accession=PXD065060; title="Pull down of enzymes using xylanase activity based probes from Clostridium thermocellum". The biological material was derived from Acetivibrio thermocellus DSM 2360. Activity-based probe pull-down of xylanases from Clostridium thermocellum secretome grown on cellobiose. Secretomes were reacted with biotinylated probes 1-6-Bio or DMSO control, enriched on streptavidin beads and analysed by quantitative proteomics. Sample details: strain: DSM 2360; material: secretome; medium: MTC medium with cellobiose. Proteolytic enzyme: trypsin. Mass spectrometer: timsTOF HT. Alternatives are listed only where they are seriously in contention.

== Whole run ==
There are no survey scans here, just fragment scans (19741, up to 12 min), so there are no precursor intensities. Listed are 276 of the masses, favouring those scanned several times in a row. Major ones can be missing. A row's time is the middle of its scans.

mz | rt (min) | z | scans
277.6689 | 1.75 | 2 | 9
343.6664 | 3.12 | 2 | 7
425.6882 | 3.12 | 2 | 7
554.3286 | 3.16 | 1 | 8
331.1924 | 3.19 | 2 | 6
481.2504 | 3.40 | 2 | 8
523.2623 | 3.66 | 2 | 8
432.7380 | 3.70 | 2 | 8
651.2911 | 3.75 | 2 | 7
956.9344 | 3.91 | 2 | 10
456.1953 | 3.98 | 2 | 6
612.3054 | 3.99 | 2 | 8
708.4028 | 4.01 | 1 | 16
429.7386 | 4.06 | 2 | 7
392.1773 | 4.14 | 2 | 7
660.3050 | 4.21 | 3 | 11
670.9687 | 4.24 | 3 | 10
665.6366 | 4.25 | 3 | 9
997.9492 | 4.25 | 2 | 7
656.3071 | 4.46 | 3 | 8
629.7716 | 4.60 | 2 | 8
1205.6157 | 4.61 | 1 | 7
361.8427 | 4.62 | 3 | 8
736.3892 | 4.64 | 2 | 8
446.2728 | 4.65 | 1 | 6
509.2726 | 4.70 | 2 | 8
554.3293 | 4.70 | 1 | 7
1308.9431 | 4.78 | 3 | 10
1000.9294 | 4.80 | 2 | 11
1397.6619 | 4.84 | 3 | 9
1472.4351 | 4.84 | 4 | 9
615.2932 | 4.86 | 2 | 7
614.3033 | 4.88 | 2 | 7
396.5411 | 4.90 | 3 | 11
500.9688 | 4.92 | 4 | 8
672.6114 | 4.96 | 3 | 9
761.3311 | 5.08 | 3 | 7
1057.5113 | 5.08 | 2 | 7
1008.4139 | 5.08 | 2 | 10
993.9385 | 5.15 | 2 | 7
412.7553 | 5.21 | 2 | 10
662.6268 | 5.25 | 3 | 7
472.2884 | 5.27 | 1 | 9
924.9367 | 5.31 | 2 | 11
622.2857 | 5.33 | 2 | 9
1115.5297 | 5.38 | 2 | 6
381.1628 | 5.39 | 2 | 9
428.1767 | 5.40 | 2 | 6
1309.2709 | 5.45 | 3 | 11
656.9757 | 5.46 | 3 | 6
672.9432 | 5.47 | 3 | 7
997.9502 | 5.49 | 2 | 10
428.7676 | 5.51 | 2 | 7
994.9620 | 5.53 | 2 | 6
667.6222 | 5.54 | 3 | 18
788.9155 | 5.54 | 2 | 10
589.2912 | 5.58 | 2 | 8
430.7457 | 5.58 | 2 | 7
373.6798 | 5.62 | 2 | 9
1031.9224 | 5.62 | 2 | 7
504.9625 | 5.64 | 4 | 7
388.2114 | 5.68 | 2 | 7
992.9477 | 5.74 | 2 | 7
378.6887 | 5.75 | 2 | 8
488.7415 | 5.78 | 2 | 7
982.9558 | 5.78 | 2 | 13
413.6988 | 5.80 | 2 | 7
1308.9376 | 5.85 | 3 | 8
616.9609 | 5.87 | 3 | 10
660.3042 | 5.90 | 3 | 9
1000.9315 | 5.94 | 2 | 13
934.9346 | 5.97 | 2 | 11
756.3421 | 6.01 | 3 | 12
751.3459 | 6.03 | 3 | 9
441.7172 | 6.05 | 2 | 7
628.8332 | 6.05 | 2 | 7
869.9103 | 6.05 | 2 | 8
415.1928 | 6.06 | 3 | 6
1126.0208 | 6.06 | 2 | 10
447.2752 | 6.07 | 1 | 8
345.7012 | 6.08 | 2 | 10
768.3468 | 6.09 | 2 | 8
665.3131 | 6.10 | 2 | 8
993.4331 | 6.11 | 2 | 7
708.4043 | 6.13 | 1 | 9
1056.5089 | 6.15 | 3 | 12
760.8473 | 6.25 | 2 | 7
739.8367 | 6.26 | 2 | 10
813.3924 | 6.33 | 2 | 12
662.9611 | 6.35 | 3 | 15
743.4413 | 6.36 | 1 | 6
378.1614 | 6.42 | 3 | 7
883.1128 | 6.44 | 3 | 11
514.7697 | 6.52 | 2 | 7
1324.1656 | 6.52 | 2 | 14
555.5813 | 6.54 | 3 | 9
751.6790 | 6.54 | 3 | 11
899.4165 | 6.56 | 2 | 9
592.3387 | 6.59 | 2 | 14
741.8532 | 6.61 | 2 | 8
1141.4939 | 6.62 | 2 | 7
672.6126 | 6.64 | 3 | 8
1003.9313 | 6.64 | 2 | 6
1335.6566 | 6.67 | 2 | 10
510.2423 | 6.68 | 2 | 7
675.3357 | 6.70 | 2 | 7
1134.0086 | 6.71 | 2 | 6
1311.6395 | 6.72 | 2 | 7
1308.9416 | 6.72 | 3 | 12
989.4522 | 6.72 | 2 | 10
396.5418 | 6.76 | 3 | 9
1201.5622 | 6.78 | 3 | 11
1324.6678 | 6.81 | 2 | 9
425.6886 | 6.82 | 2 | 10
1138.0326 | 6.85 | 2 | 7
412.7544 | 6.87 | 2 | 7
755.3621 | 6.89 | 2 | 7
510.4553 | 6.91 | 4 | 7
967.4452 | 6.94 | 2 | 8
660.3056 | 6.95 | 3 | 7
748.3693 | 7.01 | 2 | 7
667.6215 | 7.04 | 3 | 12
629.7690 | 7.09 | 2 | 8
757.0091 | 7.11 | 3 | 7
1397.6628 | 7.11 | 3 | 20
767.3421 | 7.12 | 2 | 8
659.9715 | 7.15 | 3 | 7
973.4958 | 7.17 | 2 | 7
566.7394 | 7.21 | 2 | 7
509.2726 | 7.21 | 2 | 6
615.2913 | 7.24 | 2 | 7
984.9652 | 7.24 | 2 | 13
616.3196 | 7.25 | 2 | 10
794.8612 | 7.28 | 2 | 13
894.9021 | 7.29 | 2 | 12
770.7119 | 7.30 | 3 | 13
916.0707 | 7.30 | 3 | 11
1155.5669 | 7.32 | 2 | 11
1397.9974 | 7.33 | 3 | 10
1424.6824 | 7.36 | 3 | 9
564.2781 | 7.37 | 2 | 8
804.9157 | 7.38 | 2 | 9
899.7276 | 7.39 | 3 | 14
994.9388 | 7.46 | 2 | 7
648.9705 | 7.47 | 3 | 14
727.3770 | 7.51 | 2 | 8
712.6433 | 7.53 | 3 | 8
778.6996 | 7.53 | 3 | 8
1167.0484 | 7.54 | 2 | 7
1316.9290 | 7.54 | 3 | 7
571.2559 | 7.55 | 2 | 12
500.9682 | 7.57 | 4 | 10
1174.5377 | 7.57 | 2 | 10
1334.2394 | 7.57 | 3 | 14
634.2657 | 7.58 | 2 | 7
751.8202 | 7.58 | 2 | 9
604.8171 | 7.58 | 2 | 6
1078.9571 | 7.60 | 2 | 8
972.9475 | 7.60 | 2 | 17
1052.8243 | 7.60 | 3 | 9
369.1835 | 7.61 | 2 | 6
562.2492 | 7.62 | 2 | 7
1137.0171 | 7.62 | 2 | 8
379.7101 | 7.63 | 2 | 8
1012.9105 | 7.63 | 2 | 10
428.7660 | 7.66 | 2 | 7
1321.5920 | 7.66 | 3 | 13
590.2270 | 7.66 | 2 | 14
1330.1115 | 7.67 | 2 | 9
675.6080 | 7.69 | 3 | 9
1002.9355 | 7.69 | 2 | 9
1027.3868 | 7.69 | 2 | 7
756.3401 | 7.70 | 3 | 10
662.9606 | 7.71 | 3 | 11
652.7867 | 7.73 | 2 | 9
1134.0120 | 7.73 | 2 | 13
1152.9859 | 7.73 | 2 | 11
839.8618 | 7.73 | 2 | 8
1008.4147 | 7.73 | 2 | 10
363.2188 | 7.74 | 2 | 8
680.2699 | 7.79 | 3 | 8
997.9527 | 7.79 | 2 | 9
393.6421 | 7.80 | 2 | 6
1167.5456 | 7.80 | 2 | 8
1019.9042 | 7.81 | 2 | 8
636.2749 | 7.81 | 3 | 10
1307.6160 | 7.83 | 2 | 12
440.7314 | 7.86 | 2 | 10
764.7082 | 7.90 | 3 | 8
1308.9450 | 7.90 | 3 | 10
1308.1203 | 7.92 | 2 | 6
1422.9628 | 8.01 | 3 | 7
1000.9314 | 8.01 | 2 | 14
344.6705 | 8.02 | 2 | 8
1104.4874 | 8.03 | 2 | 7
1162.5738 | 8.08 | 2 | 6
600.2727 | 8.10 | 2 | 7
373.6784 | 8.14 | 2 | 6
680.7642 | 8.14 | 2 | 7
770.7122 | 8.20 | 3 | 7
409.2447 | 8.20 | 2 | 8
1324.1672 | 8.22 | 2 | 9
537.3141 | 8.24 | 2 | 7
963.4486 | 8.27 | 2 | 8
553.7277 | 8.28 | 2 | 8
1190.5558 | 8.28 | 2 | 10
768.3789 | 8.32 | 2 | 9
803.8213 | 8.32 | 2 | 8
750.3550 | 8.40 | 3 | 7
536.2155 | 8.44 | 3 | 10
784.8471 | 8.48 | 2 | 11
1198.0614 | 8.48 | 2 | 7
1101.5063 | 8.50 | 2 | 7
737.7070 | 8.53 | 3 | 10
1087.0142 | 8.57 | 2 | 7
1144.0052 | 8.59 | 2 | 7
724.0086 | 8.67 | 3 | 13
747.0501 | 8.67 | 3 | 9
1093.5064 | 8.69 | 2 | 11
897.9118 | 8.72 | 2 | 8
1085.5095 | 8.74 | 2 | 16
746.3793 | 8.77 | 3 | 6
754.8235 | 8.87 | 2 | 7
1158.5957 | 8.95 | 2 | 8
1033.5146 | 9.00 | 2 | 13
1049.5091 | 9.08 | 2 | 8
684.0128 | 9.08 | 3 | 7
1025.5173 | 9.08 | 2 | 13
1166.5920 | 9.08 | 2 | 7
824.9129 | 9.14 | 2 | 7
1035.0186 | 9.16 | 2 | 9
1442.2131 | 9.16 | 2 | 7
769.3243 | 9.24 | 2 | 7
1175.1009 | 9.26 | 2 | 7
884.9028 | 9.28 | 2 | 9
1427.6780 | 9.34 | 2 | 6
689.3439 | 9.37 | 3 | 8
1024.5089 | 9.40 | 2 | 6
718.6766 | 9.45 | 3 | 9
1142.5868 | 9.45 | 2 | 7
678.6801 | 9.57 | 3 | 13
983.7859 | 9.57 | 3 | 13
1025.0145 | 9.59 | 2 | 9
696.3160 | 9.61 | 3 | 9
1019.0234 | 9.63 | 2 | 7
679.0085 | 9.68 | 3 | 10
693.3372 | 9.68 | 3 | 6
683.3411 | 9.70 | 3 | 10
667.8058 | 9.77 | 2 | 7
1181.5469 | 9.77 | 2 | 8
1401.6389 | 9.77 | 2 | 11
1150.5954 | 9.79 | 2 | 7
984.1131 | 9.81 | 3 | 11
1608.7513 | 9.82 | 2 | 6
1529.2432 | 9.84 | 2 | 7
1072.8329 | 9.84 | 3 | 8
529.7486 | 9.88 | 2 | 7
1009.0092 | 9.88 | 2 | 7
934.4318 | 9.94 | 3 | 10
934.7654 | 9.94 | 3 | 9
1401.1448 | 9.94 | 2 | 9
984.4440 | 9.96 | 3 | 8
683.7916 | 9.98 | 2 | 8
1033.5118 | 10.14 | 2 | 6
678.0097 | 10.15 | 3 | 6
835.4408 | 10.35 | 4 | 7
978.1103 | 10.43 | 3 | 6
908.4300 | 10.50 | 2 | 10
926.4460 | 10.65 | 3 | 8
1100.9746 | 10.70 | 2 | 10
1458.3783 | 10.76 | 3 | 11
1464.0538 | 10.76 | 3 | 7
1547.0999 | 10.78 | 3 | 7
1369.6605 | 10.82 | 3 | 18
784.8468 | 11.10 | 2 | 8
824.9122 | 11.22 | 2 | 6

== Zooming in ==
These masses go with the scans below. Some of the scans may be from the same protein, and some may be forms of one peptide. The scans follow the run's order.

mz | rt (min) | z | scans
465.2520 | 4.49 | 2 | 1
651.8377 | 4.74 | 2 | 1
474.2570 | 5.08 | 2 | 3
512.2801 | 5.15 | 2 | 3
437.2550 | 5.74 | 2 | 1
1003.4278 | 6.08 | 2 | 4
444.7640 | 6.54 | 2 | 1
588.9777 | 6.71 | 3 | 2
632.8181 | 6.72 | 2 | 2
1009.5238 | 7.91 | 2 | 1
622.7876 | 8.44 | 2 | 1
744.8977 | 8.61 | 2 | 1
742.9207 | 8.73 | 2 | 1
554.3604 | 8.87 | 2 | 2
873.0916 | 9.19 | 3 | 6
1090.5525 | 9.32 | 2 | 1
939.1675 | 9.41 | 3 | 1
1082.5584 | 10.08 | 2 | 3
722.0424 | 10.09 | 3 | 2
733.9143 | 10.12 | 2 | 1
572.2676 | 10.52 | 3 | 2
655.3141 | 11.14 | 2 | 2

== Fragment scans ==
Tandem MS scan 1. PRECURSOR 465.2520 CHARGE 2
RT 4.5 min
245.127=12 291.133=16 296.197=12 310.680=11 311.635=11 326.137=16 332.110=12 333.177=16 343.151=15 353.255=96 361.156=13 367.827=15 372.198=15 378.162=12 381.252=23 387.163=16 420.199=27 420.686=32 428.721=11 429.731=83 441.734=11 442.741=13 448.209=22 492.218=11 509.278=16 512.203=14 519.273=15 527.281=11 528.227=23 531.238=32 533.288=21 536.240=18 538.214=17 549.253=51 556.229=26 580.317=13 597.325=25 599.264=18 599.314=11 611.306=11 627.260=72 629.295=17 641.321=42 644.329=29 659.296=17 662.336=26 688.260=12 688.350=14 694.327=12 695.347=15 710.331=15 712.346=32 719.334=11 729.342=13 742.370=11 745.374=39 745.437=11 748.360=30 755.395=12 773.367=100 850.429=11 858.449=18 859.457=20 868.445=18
Best match: AIT[Dehydrated]LTDDAK - high, 85%
From: Beta-xylanase (Cthe_0912, A3DDW7)
Interpreted peaks: 332.110 is int(TDD), 333.177 is y3, 353.255 is a4, 381.252 is b4, 429.731 is y8++, 448.209 is y4, 531.238 is y5-H2O, 549.253 is y5, 597.325 is b6, 644.329 is y6-H2O, 662.336 is y6, 712.346 is b7, 745.374 is y7, 858.449 is y8, 859.457 is y8 isotope

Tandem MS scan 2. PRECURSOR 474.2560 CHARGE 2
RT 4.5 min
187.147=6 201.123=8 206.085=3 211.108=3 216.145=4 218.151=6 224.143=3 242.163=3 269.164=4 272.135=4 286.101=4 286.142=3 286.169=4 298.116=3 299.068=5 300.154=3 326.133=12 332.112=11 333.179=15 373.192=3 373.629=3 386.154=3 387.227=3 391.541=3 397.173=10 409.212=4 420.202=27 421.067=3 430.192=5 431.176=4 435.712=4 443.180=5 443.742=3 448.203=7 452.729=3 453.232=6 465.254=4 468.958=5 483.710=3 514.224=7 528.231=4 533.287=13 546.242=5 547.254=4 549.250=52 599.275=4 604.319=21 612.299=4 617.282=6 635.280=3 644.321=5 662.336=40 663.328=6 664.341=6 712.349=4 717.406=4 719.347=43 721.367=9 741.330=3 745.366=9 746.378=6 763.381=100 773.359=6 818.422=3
Compared with scan 1, the neutral mass is about 18.01 Da heavier. Recurring here: that scan's y3, y4, y5 and y6. Shifted by that mass: scan 1's y7 to 763.381.
Best match: AITLTDDAK - very high, 99%
From: Beta-xylanase (Cthe_0912, A3DDW7)
Interpreted peaks: 201.123 is y2-NH3, 218.151 is y2, 333.179 is y3, 373.192 is y7-H2O++, 430.192 is y4-H2O, 431.176 is y4-NH3, 448.203 is y4, 465.254 is parent-H2O++, 549.250 is y5, 644.321 is y6-H2O, 662.336 is y6, 712.349 is b7-H2O, 745.366 is y7-H2O, 763.381 is y7

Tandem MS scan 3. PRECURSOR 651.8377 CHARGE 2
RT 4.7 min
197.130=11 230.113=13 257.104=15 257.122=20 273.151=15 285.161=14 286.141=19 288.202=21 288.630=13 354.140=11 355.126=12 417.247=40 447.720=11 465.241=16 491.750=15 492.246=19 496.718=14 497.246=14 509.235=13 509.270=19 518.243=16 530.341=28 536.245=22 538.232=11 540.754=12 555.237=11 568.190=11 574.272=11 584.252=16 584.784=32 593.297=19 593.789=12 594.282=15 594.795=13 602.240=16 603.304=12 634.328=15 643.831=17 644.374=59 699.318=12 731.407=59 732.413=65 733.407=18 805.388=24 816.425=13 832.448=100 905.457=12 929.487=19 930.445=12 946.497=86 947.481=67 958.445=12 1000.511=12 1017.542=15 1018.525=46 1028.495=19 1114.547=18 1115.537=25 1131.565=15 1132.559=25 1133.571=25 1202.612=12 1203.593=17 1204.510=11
Best match: VAN[Deamidated]ANTSNIELR - moderate, 80%; VANAN[Deamidated]TSNIELR - very low, 20%
From: Endo-1,4-beta-xylanase Z (xynZ, P10478)
Interpreted peaks (best match): 286.141 is b3, 288.202 is y2, 417.247 is y3, 465.241 is y8-NH3++, 509.270 is y9++, 555.237 is b6-NH3, 593.297 is y11-H2O++, 593.789 is y11-NH3++, 644.374 is y5, 731.407 is y6, 832.448 is y7, 946.497 is y8, 1000.511 is y9-NH3, 1017.542 is y9, 1114.547 is y10-H2O, 1115.537 is y10-NH3, 1132.559 is y10, 1133.571 is y10 isotope, 1203.593 is y11

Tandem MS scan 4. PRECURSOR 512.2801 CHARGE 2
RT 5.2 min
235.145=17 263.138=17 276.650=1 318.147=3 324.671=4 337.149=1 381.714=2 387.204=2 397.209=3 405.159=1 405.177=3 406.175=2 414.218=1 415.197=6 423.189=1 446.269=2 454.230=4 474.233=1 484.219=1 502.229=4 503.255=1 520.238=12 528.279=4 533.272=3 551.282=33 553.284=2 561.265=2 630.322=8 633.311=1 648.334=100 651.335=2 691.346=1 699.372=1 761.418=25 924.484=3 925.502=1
Best match: VYLPPGYSK - very high, 99%
From: Endo-1,4-beta-xylanase Z (xynZ, P10478)
Interpreted peaks: 235.145 is a2, 263.138 is b2, 318.147 is int(PGY), 324.671 is y6++, 397.209 is y3, 405.177 is int(PGYS), 415.197 is int(PPGY), 454.230 is y4, 502.229 is int(PPGYS), 533.272 is y5-H2O, 551.282 is y5, 630.322 is y6-H2O, 648.334 is y6, 761.418 is y7, 924.484 is y8

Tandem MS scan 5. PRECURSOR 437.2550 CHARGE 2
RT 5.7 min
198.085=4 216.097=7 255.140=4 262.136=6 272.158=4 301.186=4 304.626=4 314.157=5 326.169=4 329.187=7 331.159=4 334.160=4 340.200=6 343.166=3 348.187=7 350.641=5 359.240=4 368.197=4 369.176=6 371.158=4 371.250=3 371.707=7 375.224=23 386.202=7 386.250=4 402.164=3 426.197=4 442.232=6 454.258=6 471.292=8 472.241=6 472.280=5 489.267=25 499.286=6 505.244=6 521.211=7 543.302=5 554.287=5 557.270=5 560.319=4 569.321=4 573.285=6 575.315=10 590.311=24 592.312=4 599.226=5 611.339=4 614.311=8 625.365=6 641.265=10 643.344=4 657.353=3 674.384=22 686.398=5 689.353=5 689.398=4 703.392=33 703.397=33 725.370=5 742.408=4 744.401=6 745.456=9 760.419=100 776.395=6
Best match: IGLTNLDK - very high, 99%
From: Endo-1,4-beta-xylanase Z (xynZ, P10478)
Interpreted peaks: 198.085 is int(TN-H2O), 216.097 is int(TN), 262.136 is y2, 272.158 is int(GLT), 371.707 is y7-H2O++, 375.224 is y3, 386.202 is int(GLTN), 471.292 is a5, 472.241 is y4-NH3, 489.267 is y4, 499.286 is b5, 573.285 is y5-NH3, 590.311 is y5, 703.397 is y6, 742.408 is y7-H2O, 760.419 is y7

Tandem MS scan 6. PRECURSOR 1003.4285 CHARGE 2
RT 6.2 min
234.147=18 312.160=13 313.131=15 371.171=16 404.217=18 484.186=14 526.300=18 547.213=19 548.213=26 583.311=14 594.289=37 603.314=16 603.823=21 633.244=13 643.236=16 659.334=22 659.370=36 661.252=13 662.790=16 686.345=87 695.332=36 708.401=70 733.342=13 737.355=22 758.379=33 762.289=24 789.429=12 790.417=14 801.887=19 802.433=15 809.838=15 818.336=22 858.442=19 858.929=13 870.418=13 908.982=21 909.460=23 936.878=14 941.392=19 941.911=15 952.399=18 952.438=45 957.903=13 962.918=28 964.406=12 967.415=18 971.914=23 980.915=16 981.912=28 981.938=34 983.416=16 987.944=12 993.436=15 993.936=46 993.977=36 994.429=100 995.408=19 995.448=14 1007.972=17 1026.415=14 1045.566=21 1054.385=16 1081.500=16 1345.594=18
Best match: STGDWNTYEEQTC[Carbamidomethyl]SISK - high, 90%
From: Endo-1,4-beta-xylanase Z (xynZ, P10478)
Interpreted peaks: 234.147 is y2, 547.213 is b5, 594.289 is y5, 643.236 is b6-H2O, 661.252 is b6, 695.332 is y6, 952.438 is y8, 994.429 is parent-H2O++, 1081.500 is y9, 1345.594 is y11

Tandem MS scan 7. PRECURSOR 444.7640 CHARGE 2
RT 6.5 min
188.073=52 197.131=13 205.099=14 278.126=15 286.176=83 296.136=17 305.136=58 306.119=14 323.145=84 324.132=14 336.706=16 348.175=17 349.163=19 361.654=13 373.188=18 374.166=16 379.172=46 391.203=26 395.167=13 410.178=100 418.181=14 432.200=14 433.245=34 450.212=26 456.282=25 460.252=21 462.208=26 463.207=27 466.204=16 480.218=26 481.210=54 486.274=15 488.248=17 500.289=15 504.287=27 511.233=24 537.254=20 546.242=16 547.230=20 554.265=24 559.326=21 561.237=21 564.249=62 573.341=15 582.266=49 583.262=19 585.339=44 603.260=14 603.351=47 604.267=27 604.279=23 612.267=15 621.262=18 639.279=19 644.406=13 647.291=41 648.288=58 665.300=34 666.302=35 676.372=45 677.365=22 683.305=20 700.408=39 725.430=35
Best match: VIDKFPVA - high, 95%
From: Beta-xylanase (Cthe_0912, A3DDW7)
Interpreted peaks: 286.176 is y3, 433.245 is y4, 456.282 is b4, 585.339 is b5-H2O, 603.351 is b5, 676.372 is y6, 700.408 is b6

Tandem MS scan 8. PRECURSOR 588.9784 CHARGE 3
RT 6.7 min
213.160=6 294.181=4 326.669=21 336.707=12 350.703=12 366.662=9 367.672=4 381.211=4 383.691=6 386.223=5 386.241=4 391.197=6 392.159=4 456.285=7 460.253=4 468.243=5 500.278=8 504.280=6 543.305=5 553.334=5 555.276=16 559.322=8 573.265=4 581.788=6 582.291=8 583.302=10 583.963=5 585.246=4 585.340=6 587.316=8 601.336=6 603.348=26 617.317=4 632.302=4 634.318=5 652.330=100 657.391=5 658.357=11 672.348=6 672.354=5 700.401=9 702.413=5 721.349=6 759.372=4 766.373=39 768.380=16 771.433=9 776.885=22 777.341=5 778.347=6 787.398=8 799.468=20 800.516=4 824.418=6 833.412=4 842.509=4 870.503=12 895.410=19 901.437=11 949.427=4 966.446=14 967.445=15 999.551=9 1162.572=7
Against scan 7, this peptide measures about 876.40 Da heavier. Recurring here: scan 7's b4, b5 and b6. Moved by the same mass: that scan's y3 to 1162.572 (y11 here).
Best match: VIDKFPVAENPSSSFK - very high, 99%
From: Beta-xylanase (Cthe_0912, A3DDW7)
Interpreted peaks: 213.160 is b2, 294.181 is y2, 326.669 is y6++, 350.703 is b6++, 381.211 is y3, 383.691 is y7++, 391.197 is int(DKF), 456.285 is b4, 468.243 is y4, 500.278 is b9++, 504.280 is int(IDKF), 555.276 is y5, 581.788 is y11++, 582.291 is y11++ isotope, 583.302 is parent-NH3+++, 585.340 is b5-H2O, 603.348 is b5, 634.318 is y6-H2O, 652.330 is y6, 700.401 is b6, 766.373 is y7, 768.380 is y14-NH3++, 776.885 is y14++, 799.468 is b7, 824.418 is y15-H2O++, 842.509 is a8, 870.503 is b8, 895.410 is y8, 949.427 is y9-NH3, 966.446 is y9, 967.445 is y9 isotope, 999.551 is b9, 1162.572 is y11

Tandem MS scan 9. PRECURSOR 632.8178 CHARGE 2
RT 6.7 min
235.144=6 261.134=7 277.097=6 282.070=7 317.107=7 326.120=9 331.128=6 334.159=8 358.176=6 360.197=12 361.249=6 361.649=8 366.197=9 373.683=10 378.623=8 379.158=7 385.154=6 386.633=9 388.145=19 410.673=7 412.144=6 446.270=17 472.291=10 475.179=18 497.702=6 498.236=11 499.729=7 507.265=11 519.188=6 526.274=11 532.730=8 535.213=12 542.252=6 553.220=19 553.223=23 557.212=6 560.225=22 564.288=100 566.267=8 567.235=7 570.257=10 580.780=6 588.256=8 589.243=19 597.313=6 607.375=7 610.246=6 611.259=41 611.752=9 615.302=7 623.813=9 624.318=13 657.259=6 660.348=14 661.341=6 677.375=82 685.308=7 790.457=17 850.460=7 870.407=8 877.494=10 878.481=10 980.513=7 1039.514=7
Best match: GTNDSLIGFGQR - very high, 99%
From: Endo-1,4-beta-xylanase Z (xynZ, P10478)
Interpreted peaks: 317.107 is int(NDS), 360.197 is y3, 388.145 is b4, 475.179 is b5, 507.265 is y4, 564.288 is y5, 570.257 is b6-H2O, 588.256 is b6, 623.813 is parent-H2O++, 624.318 is parent-H2O++ isotope, 660.348 is y6-NH3, 677.375 is y6, 790.457 is y7, 877.494 is y8

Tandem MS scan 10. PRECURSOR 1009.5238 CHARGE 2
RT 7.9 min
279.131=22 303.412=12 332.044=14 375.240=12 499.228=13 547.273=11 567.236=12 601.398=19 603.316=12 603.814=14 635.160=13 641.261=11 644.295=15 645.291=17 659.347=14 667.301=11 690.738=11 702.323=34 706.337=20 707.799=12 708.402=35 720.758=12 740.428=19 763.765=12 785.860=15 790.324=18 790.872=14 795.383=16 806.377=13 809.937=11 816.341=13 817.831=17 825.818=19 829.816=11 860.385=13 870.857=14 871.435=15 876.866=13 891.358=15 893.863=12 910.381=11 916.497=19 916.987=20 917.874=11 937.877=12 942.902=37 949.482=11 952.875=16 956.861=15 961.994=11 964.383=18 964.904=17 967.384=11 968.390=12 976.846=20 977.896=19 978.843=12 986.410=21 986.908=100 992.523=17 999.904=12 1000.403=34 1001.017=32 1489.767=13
Best match: ADVDKN[Deamidated]GSINSTDVLLLSR - very low, 35%
From: Beta-xylanase (Cthe_0912, A3DDW7), if the peptide is right
Interpreted peaks: 375.240 is y3, 499.228 is b10-H2O++, 601.398 is y5, 644.295 is b6, 916.497 is y17++, 1001.017 is parent-NH3++, 1489.767 is y14

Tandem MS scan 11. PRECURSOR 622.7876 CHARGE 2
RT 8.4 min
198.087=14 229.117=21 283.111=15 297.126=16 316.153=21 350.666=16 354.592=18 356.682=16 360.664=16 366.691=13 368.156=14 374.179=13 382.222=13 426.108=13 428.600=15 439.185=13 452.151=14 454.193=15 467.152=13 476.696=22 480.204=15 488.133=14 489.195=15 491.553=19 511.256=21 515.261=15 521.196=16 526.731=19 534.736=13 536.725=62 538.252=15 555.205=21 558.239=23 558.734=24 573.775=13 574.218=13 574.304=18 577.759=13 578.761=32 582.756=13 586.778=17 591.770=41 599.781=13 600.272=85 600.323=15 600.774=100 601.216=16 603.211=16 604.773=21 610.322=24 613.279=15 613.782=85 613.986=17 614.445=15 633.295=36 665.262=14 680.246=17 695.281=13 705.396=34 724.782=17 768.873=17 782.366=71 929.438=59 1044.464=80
Best match: SIDFGN[Deamidated]GATSFK - low, 50%
From: Endo-1,4-beta-xylanase Z (xynZ, P10478), if the peptide is right
Interpreted peaks: 316.153 is b3, 610.322 is y6, 613.782 is parent-H2O++, 782.366 is y8, 929.438 is y9, 1044.464 is y10

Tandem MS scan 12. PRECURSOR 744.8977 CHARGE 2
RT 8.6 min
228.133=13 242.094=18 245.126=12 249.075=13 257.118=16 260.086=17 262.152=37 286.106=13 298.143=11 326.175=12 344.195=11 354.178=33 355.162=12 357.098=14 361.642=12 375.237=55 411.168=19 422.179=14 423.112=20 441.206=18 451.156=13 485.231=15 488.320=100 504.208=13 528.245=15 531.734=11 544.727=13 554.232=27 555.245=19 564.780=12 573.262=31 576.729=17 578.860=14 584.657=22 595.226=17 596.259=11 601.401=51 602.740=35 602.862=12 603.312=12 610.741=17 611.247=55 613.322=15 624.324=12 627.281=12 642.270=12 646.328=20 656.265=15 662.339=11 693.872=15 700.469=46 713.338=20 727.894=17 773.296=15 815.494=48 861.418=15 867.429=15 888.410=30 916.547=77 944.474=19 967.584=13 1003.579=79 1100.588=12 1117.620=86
Best match: NGSINSTDVLLLSR - high, 90%
From: Beta-xylanase (Cthe_0912, A3DDW7)
Interpreted peaks: 228.133 is int(IN), 245.126 is y2-NH3, 262.152 is y2, 354.178 is b4-H2O, 355.162 is b4-NH3, 375.237 is y3, 488.320 is y4, 555.245 is b6-H2O, 573.262 is b6, 601.401 is y5, 700.469 is y6, 815.494 is y7, 888.410 is b9, 916.547 is y8, 1003.579 is y9, 1100.588 is y10-NH3, 1117.620 is y10

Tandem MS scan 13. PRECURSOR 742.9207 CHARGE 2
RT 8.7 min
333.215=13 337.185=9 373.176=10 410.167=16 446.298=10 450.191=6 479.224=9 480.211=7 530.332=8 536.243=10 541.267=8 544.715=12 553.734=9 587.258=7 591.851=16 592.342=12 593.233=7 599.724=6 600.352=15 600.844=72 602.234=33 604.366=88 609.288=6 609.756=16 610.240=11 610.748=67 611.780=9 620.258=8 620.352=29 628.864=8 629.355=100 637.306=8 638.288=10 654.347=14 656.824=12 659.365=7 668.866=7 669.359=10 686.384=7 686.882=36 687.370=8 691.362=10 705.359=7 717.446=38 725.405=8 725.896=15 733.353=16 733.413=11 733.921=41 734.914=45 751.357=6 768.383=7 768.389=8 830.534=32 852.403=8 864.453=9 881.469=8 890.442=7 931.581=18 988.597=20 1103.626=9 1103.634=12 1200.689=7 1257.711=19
Best match: LNGPN[Deamidated]GTLIGTLSVK - very high, 99%
From: Endo-1,4-beta-xylanase Z (xynZ, P10478)
Interpreted peaks: 333.215 is y3, 446.298 is y4, 479.224 is b5-H2O, 480.211 is b5-NH3, 536.243 is b6-H2O, 592.342 is y12-NH3++, 600.844 is y12++, 604.366 is y6, 620.352 is y13-H2O++, 629.355 is y13++, 638.288 is b7-NH3, 686.384 is y14++, 717.446 is y7, 733.921 is parent-H2O++, 751.357 is b8-NH3, 768.389 is b8, 830.534 is y8, 864.453 is b9-NH3, 881.469 is b9, 931.581 is y9, 988.597 is y10, 1103.634 is y11, 1200.689 is y12, 1257.711 is y13

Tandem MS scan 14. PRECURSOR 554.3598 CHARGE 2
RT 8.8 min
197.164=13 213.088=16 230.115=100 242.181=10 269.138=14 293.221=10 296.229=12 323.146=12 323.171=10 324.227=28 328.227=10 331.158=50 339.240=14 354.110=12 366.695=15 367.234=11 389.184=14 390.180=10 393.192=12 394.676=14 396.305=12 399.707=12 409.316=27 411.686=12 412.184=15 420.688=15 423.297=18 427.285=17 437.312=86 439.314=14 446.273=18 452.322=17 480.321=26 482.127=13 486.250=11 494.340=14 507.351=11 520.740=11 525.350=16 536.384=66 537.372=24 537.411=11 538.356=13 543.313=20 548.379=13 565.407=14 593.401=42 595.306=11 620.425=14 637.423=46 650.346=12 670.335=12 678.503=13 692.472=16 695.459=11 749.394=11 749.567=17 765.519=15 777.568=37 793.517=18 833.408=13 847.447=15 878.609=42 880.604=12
Best match: IKPLIIVTPN - very high, 99%
From: Endo-1,4-beta-xylanase Z (xynZ, P10478)
Interpreted peaks: 213.088 is y2-NH3, 230.115 is y2, 324.227 is int(PLI), 331.158 is y3, 339.240 is b3, 437.312 is int(PLII), 452.322 is b4, 536.384 is int(PLIIV), 537.411 is a5, 543.313 is y5, 548.379 is b5-NH3, 565.407 is b5, 678.503 is b6, 749.567 is a7, 777.568 is b7, 878.609 is b8

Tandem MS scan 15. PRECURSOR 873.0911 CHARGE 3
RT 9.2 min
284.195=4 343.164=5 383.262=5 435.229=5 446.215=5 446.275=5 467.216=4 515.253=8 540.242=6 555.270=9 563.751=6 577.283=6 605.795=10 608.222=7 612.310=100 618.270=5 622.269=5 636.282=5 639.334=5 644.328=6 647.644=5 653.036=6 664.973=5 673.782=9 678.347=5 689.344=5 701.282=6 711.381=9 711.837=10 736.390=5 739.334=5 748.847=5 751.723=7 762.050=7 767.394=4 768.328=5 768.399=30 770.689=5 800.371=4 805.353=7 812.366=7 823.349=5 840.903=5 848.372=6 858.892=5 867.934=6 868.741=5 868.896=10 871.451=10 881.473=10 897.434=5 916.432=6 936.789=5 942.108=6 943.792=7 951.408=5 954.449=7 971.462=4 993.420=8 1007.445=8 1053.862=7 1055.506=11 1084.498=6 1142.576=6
Best match: IEAEDYDGINSSSIEIIGVPPEGGR - low, 60%
From: Endo-1,4-beta-xylanase Z (xynZ, P10478), if the peptide is right
Interpreted peaks: 284.195 is int(IIG), 383.262 is int(IIGV), 515.253 is y5, 612.310 is y6, 711.381 is y7, 768.399 is y8, 881.473 is y9

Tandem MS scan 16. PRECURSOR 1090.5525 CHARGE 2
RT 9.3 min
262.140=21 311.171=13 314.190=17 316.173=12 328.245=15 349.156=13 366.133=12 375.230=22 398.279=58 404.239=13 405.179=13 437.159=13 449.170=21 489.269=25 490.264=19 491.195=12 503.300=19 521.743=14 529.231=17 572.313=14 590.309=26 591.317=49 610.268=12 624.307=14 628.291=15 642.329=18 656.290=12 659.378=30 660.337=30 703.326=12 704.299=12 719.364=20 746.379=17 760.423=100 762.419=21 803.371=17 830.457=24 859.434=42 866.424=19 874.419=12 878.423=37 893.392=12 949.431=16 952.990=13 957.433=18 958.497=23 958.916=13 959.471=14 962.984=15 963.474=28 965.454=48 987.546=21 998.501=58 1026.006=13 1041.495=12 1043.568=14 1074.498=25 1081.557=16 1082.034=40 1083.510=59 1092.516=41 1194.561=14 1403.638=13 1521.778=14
Relative to scan 5, this peptide measures about 1306.59 Da heavier. Shared peaks include scan 5's y2, y3, y4, y5 and y7.
Best match: AIAGLSM[Oxidation]GGGQSFNIGLTNLDK - high, 90%
From: Endo-1,4-beta-xylanase Z (xynZ, P10478)
Interpreted peaks: 262.140 is y2, 375.230 is y3, 405.179 is int(GLSM[Oxidation]), 489.269 is y4, 572.313 is y5-H2O, 590.309 is y5, 642.329 is b7-H2O, 660.337 is b7, 760.423 is y7, 959.471 is b11, 962.984 is y19++, 987.546 is y9, 998.501 is y20++, 1081.557 is parent-H2O++, 1082.034 is parent-NH3++, 1403.638 is b15-NH3

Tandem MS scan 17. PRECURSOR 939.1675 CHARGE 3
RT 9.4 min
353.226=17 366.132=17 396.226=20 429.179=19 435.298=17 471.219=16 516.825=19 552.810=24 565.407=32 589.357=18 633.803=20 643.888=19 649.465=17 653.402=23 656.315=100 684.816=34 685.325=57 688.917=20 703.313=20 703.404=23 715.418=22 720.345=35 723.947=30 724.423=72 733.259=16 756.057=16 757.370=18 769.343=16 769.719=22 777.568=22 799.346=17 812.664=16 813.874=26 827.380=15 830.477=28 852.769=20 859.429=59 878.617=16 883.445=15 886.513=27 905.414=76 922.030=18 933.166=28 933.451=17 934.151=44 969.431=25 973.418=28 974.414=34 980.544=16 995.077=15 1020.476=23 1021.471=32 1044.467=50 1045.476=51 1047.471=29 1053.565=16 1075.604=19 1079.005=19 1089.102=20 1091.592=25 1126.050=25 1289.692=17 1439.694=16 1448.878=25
Best match: IKPLIIVTPNTN[Deamidated]AAGPGIADGYENFTK - low, 40%; IKPLIIVTPN[Deamidated]TNAAGPGIADGYENFTK - low, 40%
From: Endo-1,4-beta-xylanase Z (xynZ, P10478), if the peptide is right
Interpreted peaks (best match): 435.298 is b4-NH3, 565.407 is b5, 653.402 is b12++, 656.315 is y12++, 684.816 is y13++, 688.917 is b13++, 715.418 is b14-H2O++, 720.345 is y14++, 724.423 is b14++, 777.568 is b7, 878.617 is b8, 886.513 is b18++, 922.030 is b19++, 933.166 is parent-H2O+++, 969.431 is y19++, 973.418 is y8, 974.414 is y8 isotope, 1044.467 is y9, 1045.476 is y9 isotope, 1126.050 is y22++, 1439.694 is y14

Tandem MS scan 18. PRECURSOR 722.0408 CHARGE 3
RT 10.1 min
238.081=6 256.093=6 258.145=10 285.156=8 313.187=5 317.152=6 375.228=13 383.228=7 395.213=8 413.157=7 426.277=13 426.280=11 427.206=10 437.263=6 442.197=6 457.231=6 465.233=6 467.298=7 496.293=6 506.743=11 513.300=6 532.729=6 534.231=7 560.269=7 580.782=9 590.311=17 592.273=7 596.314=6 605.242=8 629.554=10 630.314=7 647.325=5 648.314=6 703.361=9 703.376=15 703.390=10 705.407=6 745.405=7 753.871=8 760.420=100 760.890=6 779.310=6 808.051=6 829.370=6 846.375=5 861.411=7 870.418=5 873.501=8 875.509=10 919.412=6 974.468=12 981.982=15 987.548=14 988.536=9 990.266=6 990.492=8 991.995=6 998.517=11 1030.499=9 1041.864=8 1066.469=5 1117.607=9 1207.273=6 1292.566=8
Relative to scan 16, this peptide measures about 15.99 Da lighter. Shared peaks include scan 16's y3, y5, y7 and y9. Moved by the same mass, divided by the ion's charge: that scan's y20++ to 990.492.
Best match: AIAGLSMGGGQSFNIGLTNLDK - very high, 99%
From: Endo-1,4-beta-xylanase Z (xynZ, P10478)
Interpreted peaks: 258.145 is int(GLS), 285.156 is int(NIG), 313.187 is b4, 375.228 is y3, 426.277 is b5, 437.263 is y8++, 513.300 is b6, 590.311 is y5, 703.390 is y6, 760.420 is y7, 760.890 is y15++, 861.411 is y17-NH3++, 873.501 is y8, 981.982 is y20-NH3++, 987.548 is y9, 990.492 is y20++, 1030.499 is b12, 1117.607 is y10-NH3

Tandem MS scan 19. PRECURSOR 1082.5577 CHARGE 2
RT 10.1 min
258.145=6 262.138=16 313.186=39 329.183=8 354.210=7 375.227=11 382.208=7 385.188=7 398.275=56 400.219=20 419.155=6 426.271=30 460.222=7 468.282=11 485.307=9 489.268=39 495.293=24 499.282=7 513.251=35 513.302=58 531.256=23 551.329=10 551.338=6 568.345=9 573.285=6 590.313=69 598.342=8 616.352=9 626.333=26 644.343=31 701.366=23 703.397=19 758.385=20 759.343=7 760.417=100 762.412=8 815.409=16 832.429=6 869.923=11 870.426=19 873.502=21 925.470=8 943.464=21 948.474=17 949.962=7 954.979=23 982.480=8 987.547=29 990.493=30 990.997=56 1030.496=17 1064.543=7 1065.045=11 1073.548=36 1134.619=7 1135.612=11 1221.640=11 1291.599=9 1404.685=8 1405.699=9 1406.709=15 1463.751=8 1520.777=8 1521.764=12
Same neutral mass as scan 18, at another charge and at about the same time. Recurring here: that scan's b12, y3, y5, y6, y7, y8, y9 and y20++.
Best match: AIAGLSMGGGQSFNIGLTNLDK - very high, 99%
From: Endo-1,4-beta-xylanase Z (xynZ, P10478)
Interpreted peaks: 258.145 is int(GLS), 262.138 is y2, 313.186 is b4, 329.183 is int(LTN), 375.227 is y3, 398.275 is a5, 426.271 is b5, 485.307 is a6, 489.268 is y4, 495.293 is b6-H2O, 513.302 is b6, 573.285 is y5-NH3, 590.313 is y5, 616.352 is a7, 626.333 is b7-H2O, 644.343 is b7, 701.366 is b8, 703.397 is y6, 758.385 is b9, 760.417 is y7, 815.409 is b10, 869.923 is y17++, 870.426 is y17++ isotope, 873.502 is y8, 943.464 is b11, 954.979 is y19++, 987.547 is y9, 990.493 is y20++, 990.997 is y20++ isotope, 1030.496 is b12, 1073.548 is parent-H2O++, 1134.619 is y10, 1221.640 is y11, 1291.599 is b14, 1404.685 is b15, 1405.699 is b15 isotope, 1406.709 is y13, 1463.751 is y14, 1520.777 is y15

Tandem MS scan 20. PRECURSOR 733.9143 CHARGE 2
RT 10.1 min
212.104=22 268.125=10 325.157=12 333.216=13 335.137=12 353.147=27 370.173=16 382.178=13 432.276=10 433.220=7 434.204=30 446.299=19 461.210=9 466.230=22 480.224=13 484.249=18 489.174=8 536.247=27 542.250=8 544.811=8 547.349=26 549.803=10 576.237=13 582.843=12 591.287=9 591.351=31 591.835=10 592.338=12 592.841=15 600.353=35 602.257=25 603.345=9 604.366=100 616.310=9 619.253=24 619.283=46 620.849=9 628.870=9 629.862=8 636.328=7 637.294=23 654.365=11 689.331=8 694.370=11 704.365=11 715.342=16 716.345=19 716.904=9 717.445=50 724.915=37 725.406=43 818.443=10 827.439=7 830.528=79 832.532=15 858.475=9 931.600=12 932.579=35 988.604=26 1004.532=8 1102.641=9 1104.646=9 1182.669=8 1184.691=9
Relative to scan 13, this peptide measures about 18.01 Da lighter. Shared peaks include that scan's y3, y4, y6, y7, y8, y9 and y10.
Best match: LN[Ammonia-loss]GPNGTLIGTLSVK - moderate, 70%
From: Endo-1,4-beta-xylanase Z (xynZ, P10478), if the peptide is right
Interpreted peaks: 212.104 is int(PN), 268.125 is b3, 333.216 is y3, 370.173 is int(PNGT), 446.299 is y4, 461.210 is b5-H2O, 536.247 is b6, 547.349 is y5, 591.351 is y12-H2O++, 591.835 is y12-NH3++, 592.338 is y12-NH3++ isotope, 592.841 is y12-NH3++ 2nd isotope, 600.353 is y12++, 604.366 is y6, 619.283 is b7-H2O, 628.870 is y13++, 637.294 is b7, 717.445 is y7, 724.915 is parent-H2O++, 725.406 is parent-NH3++, 830.528 is y8, 931.600 is y9, 988.604 is y10, 1102.641 is y11, 1182.669 is y12-NH3

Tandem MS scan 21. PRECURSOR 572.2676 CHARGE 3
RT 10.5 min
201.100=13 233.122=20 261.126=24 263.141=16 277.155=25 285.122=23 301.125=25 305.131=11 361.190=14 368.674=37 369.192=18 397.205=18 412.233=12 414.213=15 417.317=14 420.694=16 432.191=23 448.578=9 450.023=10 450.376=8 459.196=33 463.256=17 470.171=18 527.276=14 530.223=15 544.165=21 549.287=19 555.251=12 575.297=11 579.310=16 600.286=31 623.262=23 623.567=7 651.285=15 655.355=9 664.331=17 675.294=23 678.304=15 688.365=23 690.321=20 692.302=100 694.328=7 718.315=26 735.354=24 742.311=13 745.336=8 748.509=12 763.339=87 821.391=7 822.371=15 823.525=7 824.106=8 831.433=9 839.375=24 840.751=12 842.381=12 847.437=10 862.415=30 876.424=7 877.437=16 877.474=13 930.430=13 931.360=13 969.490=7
Best match: HYIYDALPYFFHE - very high, 99%
From: Beta-xylanase (Cthe_0912, A3DDW7)
Interpreted peaks: 285.122 is y2, 301.125 is b2, 397.205 is int(DALP), 414.213 is b3, 432.191 is y3, 651.285 is y10++, 692.302 is b5, 742.311 is y5, 745.336 is b6-H2O, 763.339 is b6, 839.375 is y6, 876.424 is b7

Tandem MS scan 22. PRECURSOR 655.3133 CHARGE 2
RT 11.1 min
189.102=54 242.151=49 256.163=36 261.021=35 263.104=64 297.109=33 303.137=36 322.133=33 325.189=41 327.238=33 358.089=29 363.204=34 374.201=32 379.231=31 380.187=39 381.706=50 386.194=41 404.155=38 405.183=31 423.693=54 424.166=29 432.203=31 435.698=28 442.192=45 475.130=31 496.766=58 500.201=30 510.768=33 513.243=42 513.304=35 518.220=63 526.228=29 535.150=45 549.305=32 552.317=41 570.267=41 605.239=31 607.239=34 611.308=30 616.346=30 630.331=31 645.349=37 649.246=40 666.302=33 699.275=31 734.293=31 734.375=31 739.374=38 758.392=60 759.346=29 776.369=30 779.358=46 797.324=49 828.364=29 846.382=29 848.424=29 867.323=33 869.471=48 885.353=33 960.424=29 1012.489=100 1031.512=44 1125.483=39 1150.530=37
Best match: AIAGLSMGGGQSFN - moderate, 65%
From: Endo-1,4-beta-xylanase Z (xynZ, P10478), if the peptide is right
Interpreted peaks: 256.163 is b3, 263.104 is y2-NH3, 513.304 is b6, 649.246 is y7-NH3, 758.392 is b9, 797.324 is y8, 867.323 is y9-NH3, 1012.489 is b12-H2O, 1125.483 is y12

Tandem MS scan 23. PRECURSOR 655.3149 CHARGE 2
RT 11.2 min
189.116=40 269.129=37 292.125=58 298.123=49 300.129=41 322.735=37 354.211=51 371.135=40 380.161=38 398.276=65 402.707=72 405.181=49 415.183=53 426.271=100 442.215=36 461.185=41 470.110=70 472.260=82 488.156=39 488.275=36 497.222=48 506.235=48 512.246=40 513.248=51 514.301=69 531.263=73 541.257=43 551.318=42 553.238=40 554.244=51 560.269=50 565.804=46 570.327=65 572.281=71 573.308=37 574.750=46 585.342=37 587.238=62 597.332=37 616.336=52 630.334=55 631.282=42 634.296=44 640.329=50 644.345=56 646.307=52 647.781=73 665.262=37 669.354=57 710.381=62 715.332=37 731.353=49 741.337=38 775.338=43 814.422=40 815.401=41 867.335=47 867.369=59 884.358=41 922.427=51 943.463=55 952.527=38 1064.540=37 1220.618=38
Relative to scan 19, the neutral mass is about 854.49 Da lighter. Shared peaks include scan 19's b5, b7, b10 and b11.
Best match: AIAGLSMGGGQSFN - low, 60%
From: Endo-1,4-beta-xylanase Z (xynZ, P10478), if the peptide is right
Interpreted peaks: 398.276 is a5, 426.271 is b5, 644.345 is b7, 646.307 is parent-H2O++, 815.401 is b10, 867.335 is y9-NH3, 884.358 is y9, 943.463 is b11

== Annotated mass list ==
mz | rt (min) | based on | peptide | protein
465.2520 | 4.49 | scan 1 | AIT[Dehydrated]LTDDAK | Beta-xylanase (A3DDW7)
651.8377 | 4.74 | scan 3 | VAN[Deamidated]ANTSNIELR (site uncertain) | xynZ
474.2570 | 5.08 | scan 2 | AITLTDDAK | Beta-xylanase (A3DDW7)
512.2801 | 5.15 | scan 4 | VYLPPGYSK | xynZ
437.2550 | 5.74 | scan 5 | IGLTNLDK | xynZ
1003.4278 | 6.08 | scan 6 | STGDWNTYEEQTC[Carbamidomethyl]SISK | xynZ
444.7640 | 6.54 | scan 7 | VIDKFPVA | Beta-xylanase (A3DDW7)
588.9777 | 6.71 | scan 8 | VIDKFPVAENPSSSFK | Beta-xylanase (A3DDW7)
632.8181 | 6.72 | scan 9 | GTNDSLIGFGQR | xynZ
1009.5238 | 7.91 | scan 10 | ADVDKN[Deamidated]GSINSTDVLLLSR (only a guess) | Beta-xylanase (A3DDW7), if the peptide is right
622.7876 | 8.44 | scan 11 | SIDFGN[Deamidated]GATSFK (only a guess) | xynZ, if the peptide is right
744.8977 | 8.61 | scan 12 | NGSINSTDVLLLSR | Beta-xylanase (A3DDW7)
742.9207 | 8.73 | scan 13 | LNGPN[Deamidated]GTLIGTLSVK | xynZ
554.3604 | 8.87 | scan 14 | IKPLIIVTPN | xynZ
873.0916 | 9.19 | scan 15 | IEAEDYDGINSSSIEIIGVPPEGGR (uncertain) | xynZ, if the peptide is right
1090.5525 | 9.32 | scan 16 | AIAGLSM[Oxidation]GGGQSFNIGLTNLDK | xynZ
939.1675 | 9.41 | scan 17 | IKPLIIVTPNTN[Deamidated]AAGPGIADGYENFTK (only a guess) | xynZ, if the peptide is right
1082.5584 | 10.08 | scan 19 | AIAGLSMGGGQSFNIGLTNLDK | xynZ
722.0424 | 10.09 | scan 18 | AIAGLSMGGGQSFNIGLTNLDK | xynZ
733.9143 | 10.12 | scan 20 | LN[Ammonia-loss]GPNGTLIGTLSVK (uncertain) | xynZ, if the peptide is right
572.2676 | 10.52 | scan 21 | HYIYDALPYFFHE | Beta-xylanase (A3DDW7)
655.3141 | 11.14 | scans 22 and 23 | AIAGLSMGGGQSFN (uncertain) | xynZ, if the peptide is right

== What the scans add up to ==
- Scans 1, 2, 7, 8, 12 and 21: 5 peptides of Beta-xylanase (Cthe_0912, A3DDW7). These scans cover residues 756-764, 772-785, 790-805 and 1065-1077 of its 1077 residues. Scan 10 may belong here too.
- Scans 3, 4, 5, 6, 9, 13, 14, 16, 18 and 19: 8 peptides of Endo-1,4-beta-xylanase Z (xynZ, P10478). These scans cover residues 69-77, 117-126, 167-188, 227-238 and 354-397 of its 837 residues. Scans 11, 15, 17, 20, 22 and 23 may belong here too.